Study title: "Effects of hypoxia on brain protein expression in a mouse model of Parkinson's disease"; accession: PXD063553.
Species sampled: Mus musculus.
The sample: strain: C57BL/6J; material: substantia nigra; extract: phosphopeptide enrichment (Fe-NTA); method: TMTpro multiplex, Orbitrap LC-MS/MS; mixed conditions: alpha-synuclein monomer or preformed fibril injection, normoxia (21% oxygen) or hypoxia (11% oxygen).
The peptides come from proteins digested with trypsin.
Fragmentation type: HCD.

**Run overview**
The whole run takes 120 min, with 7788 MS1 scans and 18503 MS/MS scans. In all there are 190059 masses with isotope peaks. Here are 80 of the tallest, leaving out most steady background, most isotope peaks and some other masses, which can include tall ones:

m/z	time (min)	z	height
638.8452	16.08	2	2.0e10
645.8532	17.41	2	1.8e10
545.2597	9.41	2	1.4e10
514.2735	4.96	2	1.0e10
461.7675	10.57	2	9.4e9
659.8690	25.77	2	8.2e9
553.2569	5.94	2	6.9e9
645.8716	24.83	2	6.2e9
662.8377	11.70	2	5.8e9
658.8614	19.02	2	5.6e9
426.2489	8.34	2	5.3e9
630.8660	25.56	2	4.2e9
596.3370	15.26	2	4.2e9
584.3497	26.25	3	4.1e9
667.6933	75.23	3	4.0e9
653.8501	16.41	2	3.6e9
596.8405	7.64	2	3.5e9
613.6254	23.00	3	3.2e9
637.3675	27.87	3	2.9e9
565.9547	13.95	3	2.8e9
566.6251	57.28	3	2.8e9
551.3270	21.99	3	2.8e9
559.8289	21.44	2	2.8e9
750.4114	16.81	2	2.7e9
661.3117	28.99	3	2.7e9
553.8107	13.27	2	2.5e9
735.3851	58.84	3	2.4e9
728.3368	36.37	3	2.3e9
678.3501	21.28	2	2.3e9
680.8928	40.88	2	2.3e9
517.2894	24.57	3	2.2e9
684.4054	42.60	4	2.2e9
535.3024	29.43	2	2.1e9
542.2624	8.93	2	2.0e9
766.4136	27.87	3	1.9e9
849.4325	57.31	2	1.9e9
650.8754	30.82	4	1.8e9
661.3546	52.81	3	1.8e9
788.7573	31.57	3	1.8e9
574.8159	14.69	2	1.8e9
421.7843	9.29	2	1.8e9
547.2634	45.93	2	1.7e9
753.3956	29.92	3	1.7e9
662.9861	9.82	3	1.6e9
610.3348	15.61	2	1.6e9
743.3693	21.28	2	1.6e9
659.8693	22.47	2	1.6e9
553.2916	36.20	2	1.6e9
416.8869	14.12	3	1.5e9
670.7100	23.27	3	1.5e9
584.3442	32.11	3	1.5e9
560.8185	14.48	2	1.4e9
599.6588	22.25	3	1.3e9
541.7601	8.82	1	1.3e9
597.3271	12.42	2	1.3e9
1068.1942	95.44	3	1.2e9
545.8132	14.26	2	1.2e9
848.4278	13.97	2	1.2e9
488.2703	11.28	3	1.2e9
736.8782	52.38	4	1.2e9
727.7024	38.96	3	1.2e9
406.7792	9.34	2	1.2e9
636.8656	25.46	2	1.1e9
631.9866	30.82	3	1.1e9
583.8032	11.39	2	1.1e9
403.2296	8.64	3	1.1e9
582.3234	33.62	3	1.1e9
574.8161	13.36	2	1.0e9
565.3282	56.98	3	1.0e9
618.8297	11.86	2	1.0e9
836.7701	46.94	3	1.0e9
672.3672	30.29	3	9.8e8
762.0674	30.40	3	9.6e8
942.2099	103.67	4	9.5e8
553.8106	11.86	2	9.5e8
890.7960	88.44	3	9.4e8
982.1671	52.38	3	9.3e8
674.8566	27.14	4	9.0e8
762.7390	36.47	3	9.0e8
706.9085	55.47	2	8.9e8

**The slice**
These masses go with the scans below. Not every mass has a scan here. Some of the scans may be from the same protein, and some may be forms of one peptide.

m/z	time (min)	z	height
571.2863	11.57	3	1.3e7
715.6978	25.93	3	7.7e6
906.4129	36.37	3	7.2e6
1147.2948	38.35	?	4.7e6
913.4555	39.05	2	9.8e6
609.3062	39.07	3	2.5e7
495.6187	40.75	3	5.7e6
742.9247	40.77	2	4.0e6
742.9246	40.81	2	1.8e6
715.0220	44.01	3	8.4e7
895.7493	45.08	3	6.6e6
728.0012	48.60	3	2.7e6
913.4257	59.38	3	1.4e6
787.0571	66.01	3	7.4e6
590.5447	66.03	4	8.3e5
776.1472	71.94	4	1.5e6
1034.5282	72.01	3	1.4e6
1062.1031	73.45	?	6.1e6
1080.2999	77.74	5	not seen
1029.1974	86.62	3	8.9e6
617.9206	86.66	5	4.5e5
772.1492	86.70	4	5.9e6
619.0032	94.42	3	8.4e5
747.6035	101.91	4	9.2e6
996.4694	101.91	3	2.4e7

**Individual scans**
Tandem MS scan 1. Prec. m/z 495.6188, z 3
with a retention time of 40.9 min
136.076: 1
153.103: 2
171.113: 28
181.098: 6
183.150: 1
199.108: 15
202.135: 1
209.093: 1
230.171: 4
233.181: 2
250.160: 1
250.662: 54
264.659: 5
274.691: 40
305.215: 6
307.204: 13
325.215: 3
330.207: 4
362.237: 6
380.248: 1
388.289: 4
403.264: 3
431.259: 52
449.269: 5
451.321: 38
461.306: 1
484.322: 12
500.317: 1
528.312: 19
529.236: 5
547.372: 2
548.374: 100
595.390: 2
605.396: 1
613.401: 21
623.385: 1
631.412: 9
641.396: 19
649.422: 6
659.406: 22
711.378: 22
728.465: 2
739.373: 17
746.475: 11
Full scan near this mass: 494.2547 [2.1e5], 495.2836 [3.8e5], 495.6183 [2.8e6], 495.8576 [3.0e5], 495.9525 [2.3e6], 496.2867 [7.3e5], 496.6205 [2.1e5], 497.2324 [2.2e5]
Best match: [TMTpro]-GS[Phospho]PLPTPK[TMTpro] [0.99]
Protein: Serine/threonine-protein kinase BRSK2 (Brsk2, Q69Z98)
Peak identities:
y1 451.32
y2 548.37
y2++ 274.69
y3 649.42
y3++ 325.22
y4 746.48
b1 362.24
b2 529.24
b4 739.37
y3-H2O 631.41
y4-H2O 728.47
b2-H3PO4 431.26
b3-H3PO4 528.31
b4-H3PO4 641.40
a4 711.38
int. PT-CO 171.11
int. PT-H2O 181.10
int. PT 199.11
whole tag 305.22

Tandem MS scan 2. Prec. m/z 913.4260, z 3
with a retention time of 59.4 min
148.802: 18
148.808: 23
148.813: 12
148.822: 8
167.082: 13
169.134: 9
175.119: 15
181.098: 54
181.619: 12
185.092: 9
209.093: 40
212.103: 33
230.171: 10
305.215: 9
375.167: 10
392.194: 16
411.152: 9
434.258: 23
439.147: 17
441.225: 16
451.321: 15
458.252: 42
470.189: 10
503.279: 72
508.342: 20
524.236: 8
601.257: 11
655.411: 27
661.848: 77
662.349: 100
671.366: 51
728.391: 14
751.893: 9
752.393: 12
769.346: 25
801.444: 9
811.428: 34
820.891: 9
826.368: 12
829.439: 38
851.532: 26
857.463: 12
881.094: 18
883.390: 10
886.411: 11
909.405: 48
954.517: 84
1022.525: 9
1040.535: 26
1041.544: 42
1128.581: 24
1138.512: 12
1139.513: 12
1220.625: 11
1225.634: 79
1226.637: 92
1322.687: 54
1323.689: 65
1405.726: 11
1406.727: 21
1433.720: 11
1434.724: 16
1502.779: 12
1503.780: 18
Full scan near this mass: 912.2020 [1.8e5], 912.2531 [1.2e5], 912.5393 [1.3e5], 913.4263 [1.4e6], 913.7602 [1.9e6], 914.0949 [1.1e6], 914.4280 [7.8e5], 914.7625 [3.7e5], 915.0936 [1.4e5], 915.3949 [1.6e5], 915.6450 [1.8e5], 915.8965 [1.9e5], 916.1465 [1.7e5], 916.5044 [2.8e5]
Best match: [TMTpro]-ES[Phospho]PAGTPNPT[Phospho]PPSSPSVGGVPWR [0.99]
Protein: Serine/threonine-protein kinase BRSK2 (Brsk2, Q69Z98)
Peak identities:
y1 175.12
y3 458.25
y6 671.37
y8 857.46
y9 954.52
y10 1041.54
y11 1128.58
y12 1225.63
y13 1322.69
y13++ 661.85
b1 434.26
b2 601.26
b4 769.35
b5 826.37
b8 1138.51
y3-NH3 441.23
y14-H3PO4 1405.73
y15-H3PO4 1502.78
y15-H3PO4++ 751.89
b2-H3PO4 503.28
b5-H3PO4 728.39
b6-H3PO4 829.44
b6-H2O 909.41
b8-H3PO4 1040.54
int. PS-H2O 167.08
int. PS 185.09
int. PN 212.10
whole tag 305.22
y13++ 13C 662.35
y15-H3PO4++ 13C 752.39
b8 13C 1139.51
y12 13C 1226.64
y13 13C 1323.69
y15-H3PO4 13C 1503.78

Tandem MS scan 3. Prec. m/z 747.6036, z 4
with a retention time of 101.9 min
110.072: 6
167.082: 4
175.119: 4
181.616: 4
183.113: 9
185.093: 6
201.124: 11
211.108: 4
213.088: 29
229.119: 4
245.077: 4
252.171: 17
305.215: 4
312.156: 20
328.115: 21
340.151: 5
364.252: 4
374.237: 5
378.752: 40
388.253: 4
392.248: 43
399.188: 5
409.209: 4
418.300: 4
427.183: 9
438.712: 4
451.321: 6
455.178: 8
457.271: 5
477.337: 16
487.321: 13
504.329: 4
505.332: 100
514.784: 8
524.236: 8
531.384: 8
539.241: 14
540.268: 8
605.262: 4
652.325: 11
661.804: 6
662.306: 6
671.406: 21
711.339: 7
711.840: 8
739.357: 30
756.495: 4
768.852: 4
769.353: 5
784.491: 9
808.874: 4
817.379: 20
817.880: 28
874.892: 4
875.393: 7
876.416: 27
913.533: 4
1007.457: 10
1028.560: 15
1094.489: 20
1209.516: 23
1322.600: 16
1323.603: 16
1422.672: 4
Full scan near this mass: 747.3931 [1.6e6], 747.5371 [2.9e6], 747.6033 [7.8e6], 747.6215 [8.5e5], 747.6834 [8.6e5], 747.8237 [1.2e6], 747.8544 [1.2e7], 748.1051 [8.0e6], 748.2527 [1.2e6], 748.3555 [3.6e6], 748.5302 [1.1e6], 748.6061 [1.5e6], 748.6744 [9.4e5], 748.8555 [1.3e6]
Best match: [TMTpro]-SLPS[Phospho]LEDIDPDVLDSMHSLGC[Carbamidomethyl]FR [0.99]
Protein: Serine/threonine-protein kinase BRSK2 (Brsk2, Q69Z98)
Peak identities:
y1 175.12
y4 539.24
y5 652.33
y6 739.36
y7 876.42
y7++ 438.71
y8 1007.46
y9 1094.49
y10 1209.52
y10++ 605.26
y11 1322.60
y11++ 661.80
y12++ 711.34
y13++ 768.85
y14++ 817.38
y15++ 874.89
b1 392.25
b2 505.33
b2-H2O 487.32
b4-H3PO4 671.41
b5-H3PO4 784.49
b6-H3PO4 913.53
b7-H3PO4 1028.56
a1 364.25
a2 477.34
int. SL-H2O 183.11
int. DP-CO 185.09
int. SL 201.12
int. DP 213.09
int. DI 229.12
int. ED 245.08
int. PDV 312.16
int. DPD 328.12
int. DPDV 427.18
int. PDVLD 540.27
imm(H) 110.07
whole tag 305.22
y11++ 13C 662.31
y12++ 13C 711.84
y13++ 13C 769.35
y14++ 13C 817.88
y15++ 13C 875.39
y11 13C 1323.60

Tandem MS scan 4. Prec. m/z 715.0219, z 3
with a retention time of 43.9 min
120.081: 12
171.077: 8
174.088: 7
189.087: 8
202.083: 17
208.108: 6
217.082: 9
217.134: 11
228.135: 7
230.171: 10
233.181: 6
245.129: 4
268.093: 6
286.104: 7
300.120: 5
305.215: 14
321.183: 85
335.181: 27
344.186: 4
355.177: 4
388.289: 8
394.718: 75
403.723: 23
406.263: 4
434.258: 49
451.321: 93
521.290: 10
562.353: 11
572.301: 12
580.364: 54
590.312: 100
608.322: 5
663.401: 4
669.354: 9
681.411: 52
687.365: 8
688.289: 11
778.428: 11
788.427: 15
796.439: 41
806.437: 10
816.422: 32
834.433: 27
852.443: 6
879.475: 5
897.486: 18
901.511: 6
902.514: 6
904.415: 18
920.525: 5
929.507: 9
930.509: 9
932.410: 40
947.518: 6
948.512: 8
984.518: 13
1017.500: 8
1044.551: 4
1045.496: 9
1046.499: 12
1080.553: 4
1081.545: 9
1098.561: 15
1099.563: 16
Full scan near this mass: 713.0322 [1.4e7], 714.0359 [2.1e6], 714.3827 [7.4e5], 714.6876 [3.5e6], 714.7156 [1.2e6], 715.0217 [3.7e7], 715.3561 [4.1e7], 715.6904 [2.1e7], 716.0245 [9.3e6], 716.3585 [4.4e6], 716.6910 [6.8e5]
Best match: [TMTpro]-ESS[Phospho]PFINSTDTEK[TMTpro] [0.98]
Protein: Solute carrier family 12 member 5 (Slc12a5, Q91V14)
Peak identities:
y1 451.32
y2 580.36
y3 681.41
y4 796.44
y5 897.49
y6 984.52
y7 1098.56
b1 434.26
b2 521.29
b3 688.29
b5 932.41
b6 1045.50
y2-H2O 562.35
y3-H2O 663.40
y4-H2O 778.43
y5-H2O 879.48
y7-H2O 1080.55
y7-NH3 1081.55
b3-H3PO4 590.31
b4-H3PO4 687.37
b5-H3PO4 834.43
b6-H3PO4 947.52
a1 406.26
a5 904.42
a6 1017.50
int. ST-H2O 171.08
int. NS-CO 174.09
int. ST 189.09
int. NS 202.08
int. TD 217.08
int. PF-CO 217.13
int. IN 228.14
int. PF 245.13
imm(F) 120.08
whole tag 305.22
y7 13C 1099.56

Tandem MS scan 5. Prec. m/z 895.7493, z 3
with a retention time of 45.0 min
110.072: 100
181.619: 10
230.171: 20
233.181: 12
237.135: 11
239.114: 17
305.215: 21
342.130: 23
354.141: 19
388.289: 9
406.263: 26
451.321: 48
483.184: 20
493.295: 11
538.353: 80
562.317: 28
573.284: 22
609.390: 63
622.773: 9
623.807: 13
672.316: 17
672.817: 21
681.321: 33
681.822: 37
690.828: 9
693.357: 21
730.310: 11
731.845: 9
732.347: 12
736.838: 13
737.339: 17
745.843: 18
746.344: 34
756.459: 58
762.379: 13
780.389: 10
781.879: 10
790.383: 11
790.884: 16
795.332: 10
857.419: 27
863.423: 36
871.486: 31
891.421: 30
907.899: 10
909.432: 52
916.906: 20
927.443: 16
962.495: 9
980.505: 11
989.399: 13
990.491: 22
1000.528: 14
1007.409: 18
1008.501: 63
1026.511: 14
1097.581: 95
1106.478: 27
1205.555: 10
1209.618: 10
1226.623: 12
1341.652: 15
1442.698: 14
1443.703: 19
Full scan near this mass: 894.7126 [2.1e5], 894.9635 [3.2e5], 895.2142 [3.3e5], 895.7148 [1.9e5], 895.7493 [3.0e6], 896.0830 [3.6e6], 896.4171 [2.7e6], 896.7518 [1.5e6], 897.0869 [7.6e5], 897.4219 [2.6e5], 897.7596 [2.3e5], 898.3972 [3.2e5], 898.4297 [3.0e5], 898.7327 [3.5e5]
Best match: [TMTpro]-TSS[Phospho]MSEVHTDEPEDFASK[TMTpro] [0.90]
Protein: Solute carrier family 8 (sodium/calcium exchanger), member 3 (Slc8a3, E9PX50)
Peak identities:
y1 451.32
y2 538.35
y3 609.39
y4 756.46
y5 871.49
y6 1000.53
y7 1097.58
y8 1226.62
y9 1341.65
y10 1442.70
y11++ 790.38
b1 406.26
b2 493.30
b6 1007.41
b7 1106.48
b10++ 730.31
b3-H3PO4 562.32
b4-H3PO4 693.36
b5-H3PO4 780.39
b6-H3PO4 909.43
b6-H2O 989.40
b7-H3PO4 1008.50
b8-H3PO4++ 573.28
b9-H3PO4++ 623.81
b10-H3PO4++ 681.32
b11-H3PO4++ 745.84
int. VH 237.14
int. HT 239.11
int. DEP 342.13
int. HTD 354.14
int. HTDE 483.18
imm(H) 110.07
whole tag 305.22
b10-H3PO4++ 13C 681.82
y11++ 13C 790.88
y10 13C 1443.70

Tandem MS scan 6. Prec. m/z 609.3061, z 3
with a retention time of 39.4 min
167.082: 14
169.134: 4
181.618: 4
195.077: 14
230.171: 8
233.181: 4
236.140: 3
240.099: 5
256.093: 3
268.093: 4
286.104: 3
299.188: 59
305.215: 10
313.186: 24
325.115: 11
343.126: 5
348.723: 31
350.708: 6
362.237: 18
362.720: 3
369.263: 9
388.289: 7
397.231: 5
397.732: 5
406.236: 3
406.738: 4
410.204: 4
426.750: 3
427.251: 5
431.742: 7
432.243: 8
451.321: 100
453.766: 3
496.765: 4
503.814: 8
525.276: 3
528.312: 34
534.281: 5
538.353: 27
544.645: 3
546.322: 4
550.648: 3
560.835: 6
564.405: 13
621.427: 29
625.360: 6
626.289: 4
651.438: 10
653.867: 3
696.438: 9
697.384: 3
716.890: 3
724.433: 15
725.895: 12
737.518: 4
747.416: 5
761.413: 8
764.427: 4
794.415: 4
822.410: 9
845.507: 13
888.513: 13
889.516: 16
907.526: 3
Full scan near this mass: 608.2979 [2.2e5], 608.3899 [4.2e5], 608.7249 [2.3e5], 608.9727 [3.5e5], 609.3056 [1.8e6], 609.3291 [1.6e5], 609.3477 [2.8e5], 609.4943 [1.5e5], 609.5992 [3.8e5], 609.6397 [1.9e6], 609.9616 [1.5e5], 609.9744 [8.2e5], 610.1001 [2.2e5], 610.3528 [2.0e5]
Best match: [TMTpro]-GPS[Phospho]PVSS[Phospho]EGIK[TMTpro] [0.85]; [TMTpro]-GPS[Phospho]PVS[Phospho]SEGIK[TMTpro] [0.10]
The site of the modification is ambiguous.
Protein: Solute carrier family 12 member 5 (Slc12a5, Q91V14)
Peak identities for the leading candidate:
y1 451.32
y2 564.41
y3 621.43
b1 362.24
b3 626.29
b5 822.41
y6-H3PO4++ 453.77
b3-H3PO4 528.31
b4-H3PO4 625.36
b5-H3PO4 724.43
a5 794.42
whole tag 305.22

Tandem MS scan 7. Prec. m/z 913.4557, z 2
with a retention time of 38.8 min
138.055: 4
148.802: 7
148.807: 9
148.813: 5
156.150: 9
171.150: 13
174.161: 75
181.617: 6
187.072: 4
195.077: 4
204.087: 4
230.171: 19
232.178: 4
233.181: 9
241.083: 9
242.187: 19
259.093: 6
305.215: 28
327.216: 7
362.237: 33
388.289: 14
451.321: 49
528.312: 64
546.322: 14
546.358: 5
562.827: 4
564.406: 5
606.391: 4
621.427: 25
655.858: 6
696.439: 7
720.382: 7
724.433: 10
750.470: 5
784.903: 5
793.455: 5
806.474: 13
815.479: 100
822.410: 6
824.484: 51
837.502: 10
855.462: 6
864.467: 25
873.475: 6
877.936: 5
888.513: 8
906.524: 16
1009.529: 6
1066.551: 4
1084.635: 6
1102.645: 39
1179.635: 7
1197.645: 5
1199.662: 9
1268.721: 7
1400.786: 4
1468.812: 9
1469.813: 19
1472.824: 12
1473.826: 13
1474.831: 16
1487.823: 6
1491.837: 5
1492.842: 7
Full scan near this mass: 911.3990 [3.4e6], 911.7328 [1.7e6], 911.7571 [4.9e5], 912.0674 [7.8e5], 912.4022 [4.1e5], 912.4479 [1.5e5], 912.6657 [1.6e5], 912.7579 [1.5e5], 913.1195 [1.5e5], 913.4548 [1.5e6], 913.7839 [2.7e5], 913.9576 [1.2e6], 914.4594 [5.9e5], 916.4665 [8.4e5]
The same neutral mass as scan 6, in a different charge state. A modification may sit on another residue here, which would move the fragments between the two sites. Shared peaks include scan 6's b1, b5, y1, y2 and y3.
Best match: [TMTpro]-GPS[Phospho]PVS[Phospho]SEGIK[TMTpro] [0.95]; [TMTpro]-GPS[Phospho]PVSS[Phospho]EGIK[TMTpro] [0.05]
The site of the modification is ambiguous.
Protein: Solute carrier family 12 member 5 (Slc12a5, Q91V14)
Peak identities for the leading candidate:
y1 451.32
y2 564.41
y3 621.43
y4 750.47
y5 837.50
b1 362.24
b5 822.41
y6-H3PO4 906.52
y8-H3PO4 1102.65
b3-H3PO4 528.31
b5-H3PO4 724.43
precursor-H3PO4++ 864.47
whole tag 305.22

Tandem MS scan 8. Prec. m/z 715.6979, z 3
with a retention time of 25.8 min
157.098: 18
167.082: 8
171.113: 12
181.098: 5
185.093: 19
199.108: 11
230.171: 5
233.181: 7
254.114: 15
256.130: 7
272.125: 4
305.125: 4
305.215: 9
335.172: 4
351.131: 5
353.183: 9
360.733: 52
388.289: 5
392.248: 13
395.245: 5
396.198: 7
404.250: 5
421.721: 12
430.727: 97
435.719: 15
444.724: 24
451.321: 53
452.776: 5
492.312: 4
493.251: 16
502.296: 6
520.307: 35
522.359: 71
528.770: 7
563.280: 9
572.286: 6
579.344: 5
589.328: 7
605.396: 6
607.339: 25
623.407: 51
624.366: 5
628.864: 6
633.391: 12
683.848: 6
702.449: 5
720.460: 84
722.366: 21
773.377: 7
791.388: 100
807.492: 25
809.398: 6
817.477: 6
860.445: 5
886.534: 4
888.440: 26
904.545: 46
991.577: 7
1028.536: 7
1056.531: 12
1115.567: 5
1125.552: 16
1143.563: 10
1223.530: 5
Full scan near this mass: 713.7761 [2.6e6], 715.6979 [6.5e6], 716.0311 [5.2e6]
Best match: [TMTpro]-SQSDS[Phospho]PPASPSPTAK[TMTpro] [0.99]
Protein: Protein phosphatase 1, regulatory subunit 12B (Ppp1r12b, A0A571BGD8)
Peak identities:
y1 451.32
y2 522.36
y3 623.41
y4 720.46
y4++ 360.73
y5 807.49
y5++ 404.25
y6 904.55
y6++ 452.78
y7 991.58
y10++ 628.86
b1 392.25
b2 520.31
b3 607.34
b4 722.37
y3-H2O 605.40
y4-H2O 702.45
y5-H2O++ 395.25
y6-H2O 886.53
b2-H2O 502.30
b3-H2O 589.33
b5-H3PO4 791.39
b6-H3PO4 888.44
b8-H3PO4 1056.53
b9-H3PO4 1143.56
b9-H2O 1223.53
a2 492.31
a3 579.34
int. SP-CO 157.10
int. SP-H2O 167.08
int. PT-CO 171.11
int. PT-H2O 181.10
int. SP 185.09
int. PT 199.11
int. SPS-H2O 254.11
int. PAS 256.13
int. SPS 272.13
int. PPAS 353.18
whole tag 305.22

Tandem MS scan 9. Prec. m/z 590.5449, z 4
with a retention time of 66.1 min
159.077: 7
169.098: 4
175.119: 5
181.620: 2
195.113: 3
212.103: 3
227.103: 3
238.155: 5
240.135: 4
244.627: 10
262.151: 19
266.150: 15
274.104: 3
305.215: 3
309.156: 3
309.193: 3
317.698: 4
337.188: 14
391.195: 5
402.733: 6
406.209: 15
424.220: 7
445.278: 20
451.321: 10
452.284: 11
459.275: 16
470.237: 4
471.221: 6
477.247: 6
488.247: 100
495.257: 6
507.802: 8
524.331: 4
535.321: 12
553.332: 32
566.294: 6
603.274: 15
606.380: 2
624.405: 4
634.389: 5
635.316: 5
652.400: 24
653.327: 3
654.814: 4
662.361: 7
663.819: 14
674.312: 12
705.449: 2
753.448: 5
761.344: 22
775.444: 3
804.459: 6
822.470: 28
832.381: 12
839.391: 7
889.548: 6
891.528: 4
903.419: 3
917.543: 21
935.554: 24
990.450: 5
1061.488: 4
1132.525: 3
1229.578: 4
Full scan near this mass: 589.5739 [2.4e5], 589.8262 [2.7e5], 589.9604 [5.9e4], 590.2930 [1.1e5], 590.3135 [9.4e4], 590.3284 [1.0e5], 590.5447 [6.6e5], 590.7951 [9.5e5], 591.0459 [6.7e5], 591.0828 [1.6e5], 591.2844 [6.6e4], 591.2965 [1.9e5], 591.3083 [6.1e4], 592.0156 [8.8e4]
Best match: [TMTpro]-FTVTS[Phospho]LPPAASAASADPESR [0.98]
Protein: Solute carrier family 12 member 5 (Slc12a5, Q91V14)
Peak identities:
y1 175.12
y2 262.15
y3 391.20
y4 488.25
y4++ 244.63
y5 603.27
y6 674.31
y7 761.34
y8 832.38
y9 903.42
y10 990.45
y11 1061.49
y12 1132.53
y13 1229.58
y14++ 663.82
b1 452.28
b2 553.33
b3 652.40
b4 753.45
y4-H2O 470.24
y4-NH3 471.22
y14-H2O++ 654.81
b2-H2O 535.32
b3-H2O 634.39
b5-H3PO4 822.47
b6-H3PO4 935.55
a3 624.41
int. AS 159.08
int. PA 169.10
int. PP 195.11
int. PE 227.10
int. PAA 240.14
int. PPA 266.15
int. SAD 274.10
int. PPAA 337.19
int. PPAAS 424.22
int. PPAASA 495.26
whole tag 305.22

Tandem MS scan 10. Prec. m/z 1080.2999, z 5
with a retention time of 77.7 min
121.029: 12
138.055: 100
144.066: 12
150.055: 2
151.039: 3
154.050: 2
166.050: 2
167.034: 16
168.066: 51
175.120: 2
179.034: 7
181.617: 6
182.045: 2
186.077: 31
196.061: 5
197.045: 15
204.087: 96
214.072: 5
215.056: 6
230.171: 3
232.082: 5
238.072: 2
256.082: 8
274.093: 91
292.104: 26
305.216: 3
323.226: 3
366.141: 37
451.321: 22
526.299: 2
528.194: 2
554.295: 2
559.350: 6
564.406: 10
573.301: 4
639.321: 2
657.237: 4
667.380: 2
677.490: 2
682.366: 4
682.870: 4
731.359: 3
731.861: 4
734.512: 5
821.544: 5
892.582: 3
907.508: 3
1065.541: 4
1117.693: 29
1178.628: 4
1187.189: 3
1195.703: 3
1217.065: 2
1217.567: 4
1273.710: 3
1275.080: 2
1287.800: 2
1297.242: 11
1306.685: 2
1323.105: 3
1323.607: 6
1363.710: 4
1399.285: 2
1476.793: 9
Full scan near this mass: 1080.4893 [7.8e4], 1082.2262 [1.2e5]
Best match: [TMTpro]-NNVTEIQGIPGAASGLIK[TMTpro] carrying about 3007 Da of N-glycan of unsettled composition [0.90]
Protein: Solute carrier family 12 member 5 (Slc12a5, Q91V14)
Peak identities:
y1 451.32
y2 564.41
y3 677.49
y4 734.51
y5 821.54
y6 892.58
y9 1117.69
y9++ 559.35
y11 1287.80
b9 1273.71
oxonium HexNAc fragment 138.06
oxonium HexNAc fragment 144.07
oxonium HexNAc-2H2O 168.07
oxonium HexNAc-H2O 186.08
oxonium HexNAc 204.09
oxonium NeuAc-H2O 274.09
oxonium NeuAc 292.10
oxonium HexHexNAc 366.14
oxonium Hex2HexNAc 528.19
oxonium HexHexNAcNeuAc 657.24
Y0++ 1195.70
Y1++ 1297.24
whole tag 305.22

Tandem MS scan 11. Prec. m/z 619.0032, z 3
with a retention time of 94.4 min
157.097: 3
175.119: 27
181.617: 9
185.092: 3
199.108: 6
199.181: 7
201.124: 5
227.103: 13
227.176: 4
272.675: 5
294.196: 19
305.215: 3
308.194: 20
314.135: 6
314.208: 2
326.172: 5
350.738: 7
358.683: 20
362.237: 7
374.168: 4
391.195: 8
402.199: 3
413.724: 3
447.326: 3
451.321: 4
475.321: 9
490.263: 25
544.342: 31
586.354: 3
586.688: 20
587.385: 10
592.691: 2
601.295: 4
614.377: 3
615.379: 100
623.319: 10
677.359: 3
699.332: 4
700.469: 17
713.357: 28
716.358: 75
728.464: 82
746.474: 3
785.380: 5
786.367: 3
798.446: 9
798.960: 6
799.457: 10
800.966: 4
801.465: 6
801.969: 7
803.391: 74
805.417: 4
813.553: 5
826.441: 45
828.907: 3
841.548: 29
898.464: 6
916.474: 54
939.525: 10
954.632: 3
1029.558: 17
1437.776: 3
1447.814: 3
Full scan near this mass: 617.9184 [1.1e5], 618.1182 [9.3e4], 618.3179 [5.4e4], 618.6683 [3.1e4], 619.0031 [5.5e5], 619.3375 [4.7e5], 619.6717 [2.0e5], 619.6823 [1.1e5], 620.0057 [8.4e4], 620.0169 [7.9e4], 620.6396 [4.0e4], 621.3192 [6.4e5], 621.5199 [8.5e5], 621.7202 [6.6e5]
Best match: [TMTpro]-GIS[Phospho]ALLLSPEVTDR [0.99]
Protein: Solute carrier family 8 (sodium/calcium exchanger), member 3 (Slc8a3, E9PX50)
Peak identities:
y1 175.12
y3 391.20
y4 490.26
y6 716.36
y6++ 358.68
y7 803.39
y7++ 402.20
y8 916.47
y9 1029.56
b1 362.24
b2 475.32
b4 713.36
b5 826.44
b6 939.53
y3-NH3 374.17
y5-H2O 601.30
y6-NH3 699.33
y7-H2O 785.38
y7-NH3 786.37
y8-H2O 898.46
b3-H3PO4 544.34
b4-H3PO4 615.38
b5-H3PO4 728.46
b6-H3PO4 841.55
b7-H3PO4 954.63
a2 447.33
a5 798.45
int. SP-CO 157.10
int. SP 185.09
int. PE-CO 199.11
int. LL-CO 199.18
int. LS 201.12
int. PE 227.10
int. LL 227.18
int. SPE 314.14
int. LLS 314.21
int. PEV 326.17
whole tag 305.22

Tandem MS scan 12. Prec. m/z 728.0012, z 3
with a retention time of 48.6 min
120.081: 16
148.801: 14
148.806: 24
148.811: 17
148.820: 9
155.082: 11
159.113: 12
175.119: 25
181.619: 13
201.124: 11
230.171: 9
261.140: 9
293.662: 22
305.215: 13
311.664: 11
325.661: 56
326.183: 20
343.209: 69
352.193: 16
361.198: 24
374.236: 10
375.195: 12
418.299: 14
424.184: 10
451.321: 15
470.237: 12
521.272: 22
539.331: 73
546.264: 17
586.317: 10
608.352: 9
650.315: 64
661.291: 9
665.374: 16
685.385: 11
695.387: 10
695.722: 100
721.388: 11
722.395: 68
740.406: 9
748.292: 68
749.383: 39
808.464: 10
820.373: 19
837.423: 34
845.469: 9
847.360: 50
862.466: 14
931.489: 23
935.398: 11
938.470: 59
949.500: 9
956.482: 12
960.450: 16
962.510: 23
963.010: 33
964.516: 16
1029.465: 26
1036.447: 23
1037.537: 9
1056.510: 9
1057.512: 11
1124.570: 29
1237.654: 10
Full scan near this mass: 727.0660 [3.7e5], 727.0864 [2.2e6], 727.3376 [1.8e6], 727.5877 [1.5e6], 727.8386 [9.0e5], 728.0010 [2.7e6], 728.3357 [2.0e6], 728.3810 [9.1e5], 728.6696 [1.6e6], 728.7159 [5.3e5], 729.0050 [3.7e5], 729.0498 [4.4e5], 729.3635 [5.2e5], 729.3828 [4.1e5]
Best match: [TMTpro]-S[Phospho]M[Oxidation]EVLSVTDGGS[Phospho]PVPAR [0.99]
Protein: Serine/threonine-protein kinase BRSK2 (Brsk2, Q69Z98)
Peak identities:
y1 175.12
y3 343.21
y5 539.33
y8 820.37
y9 935.40
y10 1036.45
b3 748.29
b4 847.36
b5 960.45
y3-NH3 326.18
y6-H3PO4 608.35
y7-H3PO4 665.37
y8-H3PO4 722.40
y9-H3PO4 837.42
y10-H3PO4 938.47
y11-H3PO4 1037.54
y12-H3PO4 1124.57
y13-H3PO4 1237.65
b2-H3PO4 521.27
b3-H3PO4 650.32
b4-H3PO4 749.38
b5-H3PO4 862.47
b6-H3PO4 949.50
b6-H2O 1029.47
int. LS 201.12
whole tag 305.22

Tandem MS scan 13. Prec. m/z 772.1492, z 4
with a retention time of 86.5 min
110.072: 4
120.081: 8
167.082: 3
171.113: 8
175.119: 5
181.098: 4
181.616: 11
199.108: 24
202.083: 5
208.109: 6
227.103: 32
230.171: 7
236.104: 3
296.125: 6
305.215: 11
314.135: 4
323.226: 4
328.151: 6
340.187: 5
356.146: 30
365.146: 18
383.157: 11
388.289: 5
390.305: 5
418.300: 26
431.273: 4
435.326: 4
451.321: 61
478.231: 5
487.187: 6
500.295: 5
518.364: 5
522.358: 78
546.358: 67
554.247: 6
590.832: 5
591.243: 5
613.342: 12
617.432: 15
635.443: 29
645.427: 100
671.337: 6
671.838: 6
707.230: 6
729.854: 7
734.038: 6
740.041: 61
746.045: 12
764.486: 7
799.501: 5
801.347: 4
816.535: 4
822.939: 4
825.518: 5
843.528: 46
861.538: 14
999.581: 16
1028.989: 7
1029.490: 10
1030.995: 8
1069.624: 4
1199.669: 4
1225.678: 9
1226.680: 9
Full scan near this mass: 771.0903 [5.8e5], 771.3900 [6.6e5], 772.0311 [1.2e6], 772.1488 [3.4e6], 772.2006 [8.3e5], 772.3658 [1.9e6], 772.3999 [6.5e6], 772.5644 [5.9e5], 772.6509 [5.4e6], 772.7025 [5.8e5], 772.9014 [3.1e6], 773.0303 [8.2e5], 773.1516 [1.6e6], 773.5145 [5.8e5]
Best match: [TMTpro]-LQVPTPEEMSNLTPESS[Phospho]PELAK[TMTpro] [0.60]; [TMTpro]-LQVPTPEEMSNLTPES[Phospho]SPELAK[TMTpro] [0.25]; [TMTpro]-LQVPTPEEMSNLT[Phospho]PESSPELAK[TMTpro] [0.05]
The site of the modification is ambiguous.
Protein: Serine/threonine-protein kinase BRSK2 (Brsk2, Q69Z98)
Peak identities for the leading candidate:
y1 451.32
y2 522.36
y3 635.44
y4 764.49
y5 861.54
y5++ 431.27
y9++ 671.34
b1 418.30
b2 546.36
b3 645.43
b5 843.53
b7 1069.62
b5-H2O 825.52
a1 390.31
a2 518.36
a3 617.43
int. PT-CO 171.11
int. PT-H2O 181.10
int. PT 199.11
int. SN 202.08
int. PE 227.10
int. PES-H2O 296.13
int. PES 314.14
int. TPE 328.15
int. PEL 340.19
int. PEE 356.15
int. PEEM 487.19
int. PTPEE 554.25
int. PESS[Phospho]PE 707.23
whole tag 305.22
y9++ 13C 671.84

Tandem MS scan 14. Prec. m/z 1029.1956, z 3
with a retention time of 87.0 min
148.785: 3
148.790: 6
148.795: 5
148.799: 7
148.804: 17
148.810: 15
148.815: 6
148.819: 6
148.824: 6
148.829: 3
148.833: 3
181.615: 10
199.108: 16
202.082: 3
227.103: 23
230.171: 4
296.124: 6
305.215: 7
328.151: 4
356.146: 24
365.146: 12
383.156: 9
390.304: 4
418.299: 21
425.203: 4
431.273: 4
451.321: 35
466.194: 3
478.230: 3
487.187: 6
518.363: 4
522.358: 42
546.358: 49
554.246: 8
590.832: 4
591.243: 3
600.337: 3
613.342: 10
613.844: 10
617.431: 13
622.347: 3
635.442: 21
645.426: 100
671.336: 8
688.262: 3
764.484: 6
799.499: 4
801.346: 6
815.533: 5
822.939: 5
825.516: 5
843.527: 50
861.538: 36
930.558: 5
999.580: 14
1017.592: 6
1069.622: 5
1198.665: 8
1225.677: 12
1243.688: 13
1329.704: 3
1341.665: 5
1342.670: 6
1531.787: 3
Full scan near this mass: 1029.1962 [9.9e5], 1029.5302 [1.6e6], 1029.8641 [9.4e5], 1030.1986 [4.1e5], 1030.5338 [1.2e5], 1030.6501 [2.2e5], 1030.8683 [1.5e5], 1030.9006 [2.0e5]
Best match: [TMTpro]-LQVPTPEEMSNLTPESS[Phospho]PELAK[TMTpro] [0.95]; [TMTpro]-LQVPTPEEMSNLTPES[Phospho]SPELAK[TMTpro] [0.05]
The site of the modification is ambiguous.
Protein: Serine/threonine-protein kinase BRSK2 (Brsk2, Q69Z98)
Peak identities for the leading candidate:
y1 451.32
y2 522.36
y3 635.44
y4 764.48
y5 861.54
y5++ 431.27
y9 1341.67
y9++ 671.34
b1 418.30
b2 546.36
b3 645.43
b5 843.53
b7 1069.62
b8 1198.67
b9 1329.70
y6-H3PO4 930.56
y7-H3PO4 1017.59
y9-H3PO4 1243.69
y9-H3PO4++ 622.35
b5-H2O 825.52
a1 390.30
a2 518.36
a3 617.43
a5 815.53
int. PT 199.11
int. SN 202.08
int. PE 227.10
int. TPE 328.15
int. PEE 356.15
int. PTPE 425.20
int. PEEM 487.19
int. PTPEE 554.25
int. PEEMSN 688.26
whole tag 305.22
y9 13C 1342.67

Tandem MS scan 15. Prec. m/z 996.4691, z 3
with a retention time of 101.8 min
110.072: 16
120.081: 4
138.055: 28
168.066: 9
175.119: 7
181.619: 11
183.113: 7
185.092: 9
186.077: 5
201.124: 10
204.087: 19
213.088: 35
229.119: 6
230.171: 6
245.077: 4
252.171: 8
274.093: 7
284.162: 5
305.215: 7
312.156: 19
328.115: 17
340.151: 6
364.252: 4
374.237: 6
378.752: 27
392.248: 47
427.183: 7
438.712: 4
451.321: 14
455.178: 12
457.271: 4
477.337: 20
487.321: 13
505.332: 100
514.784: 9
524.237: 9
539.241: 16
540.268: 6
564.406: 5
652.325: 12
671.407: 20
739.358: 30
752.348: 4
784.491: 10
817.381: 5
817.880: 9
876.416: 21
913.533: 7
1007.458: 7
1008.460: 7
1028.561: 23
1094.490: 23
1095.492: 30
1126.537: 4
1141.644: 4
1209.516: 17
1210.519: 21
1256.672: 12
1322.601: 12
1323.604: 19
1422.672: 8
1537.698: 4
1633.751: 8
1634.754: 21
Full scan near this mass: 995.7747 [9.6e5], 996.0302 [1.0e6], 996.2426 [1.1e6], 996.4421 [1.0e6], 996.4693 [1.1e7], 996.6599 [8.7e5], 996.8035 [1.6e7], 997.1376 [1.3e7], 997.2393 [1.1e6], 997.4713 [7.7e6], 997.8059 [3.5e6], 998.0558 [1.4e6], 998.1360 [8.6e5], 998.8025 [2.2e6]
The same neutral mass as scan 3, in a different charge state and at about the same time. The peaks in common include that scan's y6, y7, y7++, y8, y9, y10, y11 and y14++.
Best match: [TMTpro]-SLPS[Phospho]LEDIDPDVLDSMHSLGC[Carbamidomethyl]FR [0.99]
Protein: Serine/threonine-protein kinase BRSK2 (Brsk2, Q69Z98)
Peak identities:
y1 175.12
y4 539.24
y5 652.33
y6 739.36
y7 876.42
y7++ 438.71
y8 1007.46
y9 1094.49
y10 1209.52
y11 1322.60
y14 1633.75
y14++ 817.38
b1 392.25
b2 505.33
b7 1126.54
b2-H2O 487.32
b4-H3PO4 671.41
b5-H3PO4 784.49
b6-H3PO4 913.53
b7-H3PO4 1028.56
b8-H3PO4 1141.64
b9-H3PO4 1256.67
a1 364.25
a2 477.34
int. SL-H2O 183.11
int. DP-CO 185.09
int. SL 201.12
int. DP 213.09
int. DI 229.12
int. ED 245.08
int. PDV 312.16
int. DPD 328.12
int. DPDV 427.18
int. PDVLD 540.27
imm(H) 110.07
imm(F) 120.08
whole tag 305.22
y14++ 13C 817.88
y8 13C 1008.46
y9 13C 1095.49
y10 13C 1210.52
y11 13C 1323.60

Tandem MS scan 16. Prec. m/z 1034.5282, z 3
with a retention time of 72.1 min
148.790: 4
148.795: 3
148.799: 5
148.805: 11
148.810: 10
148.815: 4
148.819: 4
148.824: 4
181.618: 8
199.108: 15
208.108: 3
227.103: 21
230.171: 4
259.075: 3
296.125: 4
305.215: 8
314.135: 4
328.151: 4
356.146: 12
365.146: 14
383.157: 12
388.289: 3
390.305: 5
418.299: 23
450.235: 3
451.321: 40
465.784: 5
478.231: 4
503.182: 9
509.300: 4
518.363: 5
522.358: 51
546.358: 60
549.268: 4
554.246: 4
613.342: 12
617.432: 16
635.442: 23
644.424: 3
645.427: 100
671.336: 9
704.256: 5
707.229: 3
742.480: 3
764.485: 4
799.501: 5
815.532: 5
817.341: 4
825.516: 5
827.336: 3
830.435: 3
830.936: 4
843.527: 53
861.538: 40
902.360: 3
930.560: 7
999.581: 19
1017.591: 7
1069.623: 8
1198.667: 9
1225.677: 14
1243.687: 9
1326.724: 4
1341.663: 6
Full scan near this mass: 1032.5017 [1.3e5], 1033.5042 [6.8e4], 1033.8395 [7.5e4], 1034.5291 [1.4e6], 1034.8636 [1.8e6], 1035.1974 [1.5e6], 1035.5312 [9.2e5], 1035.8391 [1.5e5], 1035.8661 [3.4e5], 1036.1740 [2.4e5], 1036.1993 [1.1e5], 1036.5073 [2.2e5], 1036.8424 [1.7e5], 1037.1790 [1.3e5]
Compared with scan 14, the neutral mass is about 16.00 Da heavier. Shared peaks include that scan's b8, y1, y2, y3, y4, y5, y9 and y9++.
Best match: [TMTpro]-LQVPTPEEM[Oxidation]SNLTPESS[Phospho]PELAK[TMTpro] [0.98]
Protein: Serine/threonine-protein kinase BRSK2 (Brsk2, Q69Z98)
Peak identities:
y1 451.32
y2 522.36
y3 635.44
y4 764.49
y5 861.54
y9 1341.66
y9++ 671.34
b1 418.30
b2 546.36
b3 645.43
b4 742.48
b5 843.53
b7 1069.62
b8 1198.67
y6-H3PO4 930.56
y6-H3PO4++ 465.78
y7-H3PO4 1017.59
y7-H3PO4++ 509.30
y9-H3PO4 1243.69
b5-H2O 825.52
a1 390.31
a2 518.36
a3 617.43
a5 815.53
int. PT 199.11
int. PE 227.10
int. PES-H2O 296.13
int. PES 314.14
int. TPE 328.15
int. PEE 356.15
int. PEEM[Oxidation] 503.18
int. PTPEE 554.25
int. PEEM[Oxidation]SN 704.26
int. PESS[Phospho]PE 707.23
whole tag 305.22

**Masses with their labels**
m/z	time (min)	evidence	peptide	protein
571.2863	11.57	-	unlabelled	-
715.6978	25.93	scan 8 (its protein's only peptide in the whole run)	[TMTpro]-SQSDS[Phospho]PPASPSPTAK[TMTpro]	Ppp1r12b (rests on one peptide)
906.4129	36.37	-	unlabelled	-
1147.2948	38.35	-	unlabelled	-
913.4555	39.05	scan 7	[TMTpro]-GPS[Phospho]PVS[Phospho]SEGIK[TMTpro] (site uncertain)	Slc12a5
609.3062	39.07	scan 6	[TMTpro]-GPS[Phospho]PVSS[Phospho]EGIK[TMTpro] (site uncertain)	Slc12a5
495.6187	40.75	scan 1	[TMTpro]-GS[Phospho]PLPTPK[TMTpro]	Brsk2
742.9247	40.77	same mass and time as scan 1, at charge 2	[TMTpro]-GS[Phospho]PLPTPK[TMTpro]	Brsk2
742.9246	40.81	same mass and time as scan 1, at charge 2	[TMTpro]-GS[Phospho]PLPTPK[TMTpro]	Brsk2
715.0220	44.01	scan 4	[TMTpro]-ESS[Phospho]PFINSTDTEK[TMTpro]	Slc12a5
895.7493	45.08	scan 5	[TMTpro]-TSS[Phospho]MSEVHTDEPEDFASK[TMTpro]	Slc8a3
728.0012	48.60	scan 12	[TMTpro]-S[Phospho]M[Oxidation]EVLSVTDGGS[Phospho]PVPAR	Brsk2
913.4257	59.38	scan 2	[TMTpro]-ES[Phospho]PAGTPNPT[Phospho]PPSSPSVGGVPWR	Brsk2
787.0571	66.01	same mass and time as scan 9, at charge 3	[TMTpro]-FTVTS[Phospho]LPPAASAASADPESR	Slc12a5
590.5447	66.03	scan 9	[TMTpro]-FTVTS[Phospho]LPPAASAASADPESR	Slc12a5
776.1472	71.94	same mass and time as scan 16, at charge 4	[TMTpro]-LQVPTPEEM[Oxidation]SNLTPESS[Phospho]PELAK[TMTpro]	Brsk2
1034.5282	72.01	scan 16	[TMTpro]-LQVPTPEEM[Oxidation]SNLTPESS[Phospho]PELAK[TMTpro]	Brsk2
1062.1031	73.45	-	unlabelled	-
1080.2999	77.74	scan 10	[TMTpro]-NNVTEIQGIPGAASGLIK[TMTpro] plus an N-glycan near 3007 Da; its composition is open	Slc12a5
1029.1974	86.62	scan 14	[TMTpro]-LQVPTPEEMSNLTPESS[Phospho]PELAK[TMTpro] (site uncertain)	Brsk2
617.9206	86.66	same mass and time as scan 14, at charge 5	[TMTpro]-LQVPTPEEMSNLTPESS[Phospho]PELAK[TMTpro] (site uncertain)	Brsk2
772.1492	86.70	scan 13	[TMTpro]-LQVPTPEEMSNLTPESS[Phospho]PELAK[TMTpro] (site uncertain)	Brsk2
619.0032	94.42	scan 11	[TMTpro]-GIS[Phospho]ALLLSPEVTDR	Slc8a3
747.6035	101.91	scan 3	[TMTpro]-SLPS[Phospho]LEDIDPDVLDSMHSLGC[Carbamidomethyl]FR	Brsk2
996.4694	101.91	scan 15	[TMTpro]-SLPS[Phospho]LEDIDPDVLDSMHSLGC[Carbamidomethyl]FR	Brsk2

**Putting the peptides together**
- Scans 1, 2, 3, 12, 13, 14, 15 and 16: 5 peptides of Serine/threonine-protein kinase BRSK2 (Brsk2, Q69Z98). These scans cover residues 292-314, 383-399, 439-446, 455-477 and 498-519 of its 735 residues.
- Scans 4, 6, 7, 9 and 10: 4 peptides of Solute carrier family 12 member 5 (Slc12a5, Q91V14). These scans cover residues 5-24, 47-59, 361-378 and 1042-1052 of its 1138 residues.
- Scans 5 and 11: 2 peptides of Solute carrier family 8 (sodium/calcium exchanger), member 3 (Slc8a3, E9PX50). These scans cover residues 380-397 and 627-640 of its 927 residues.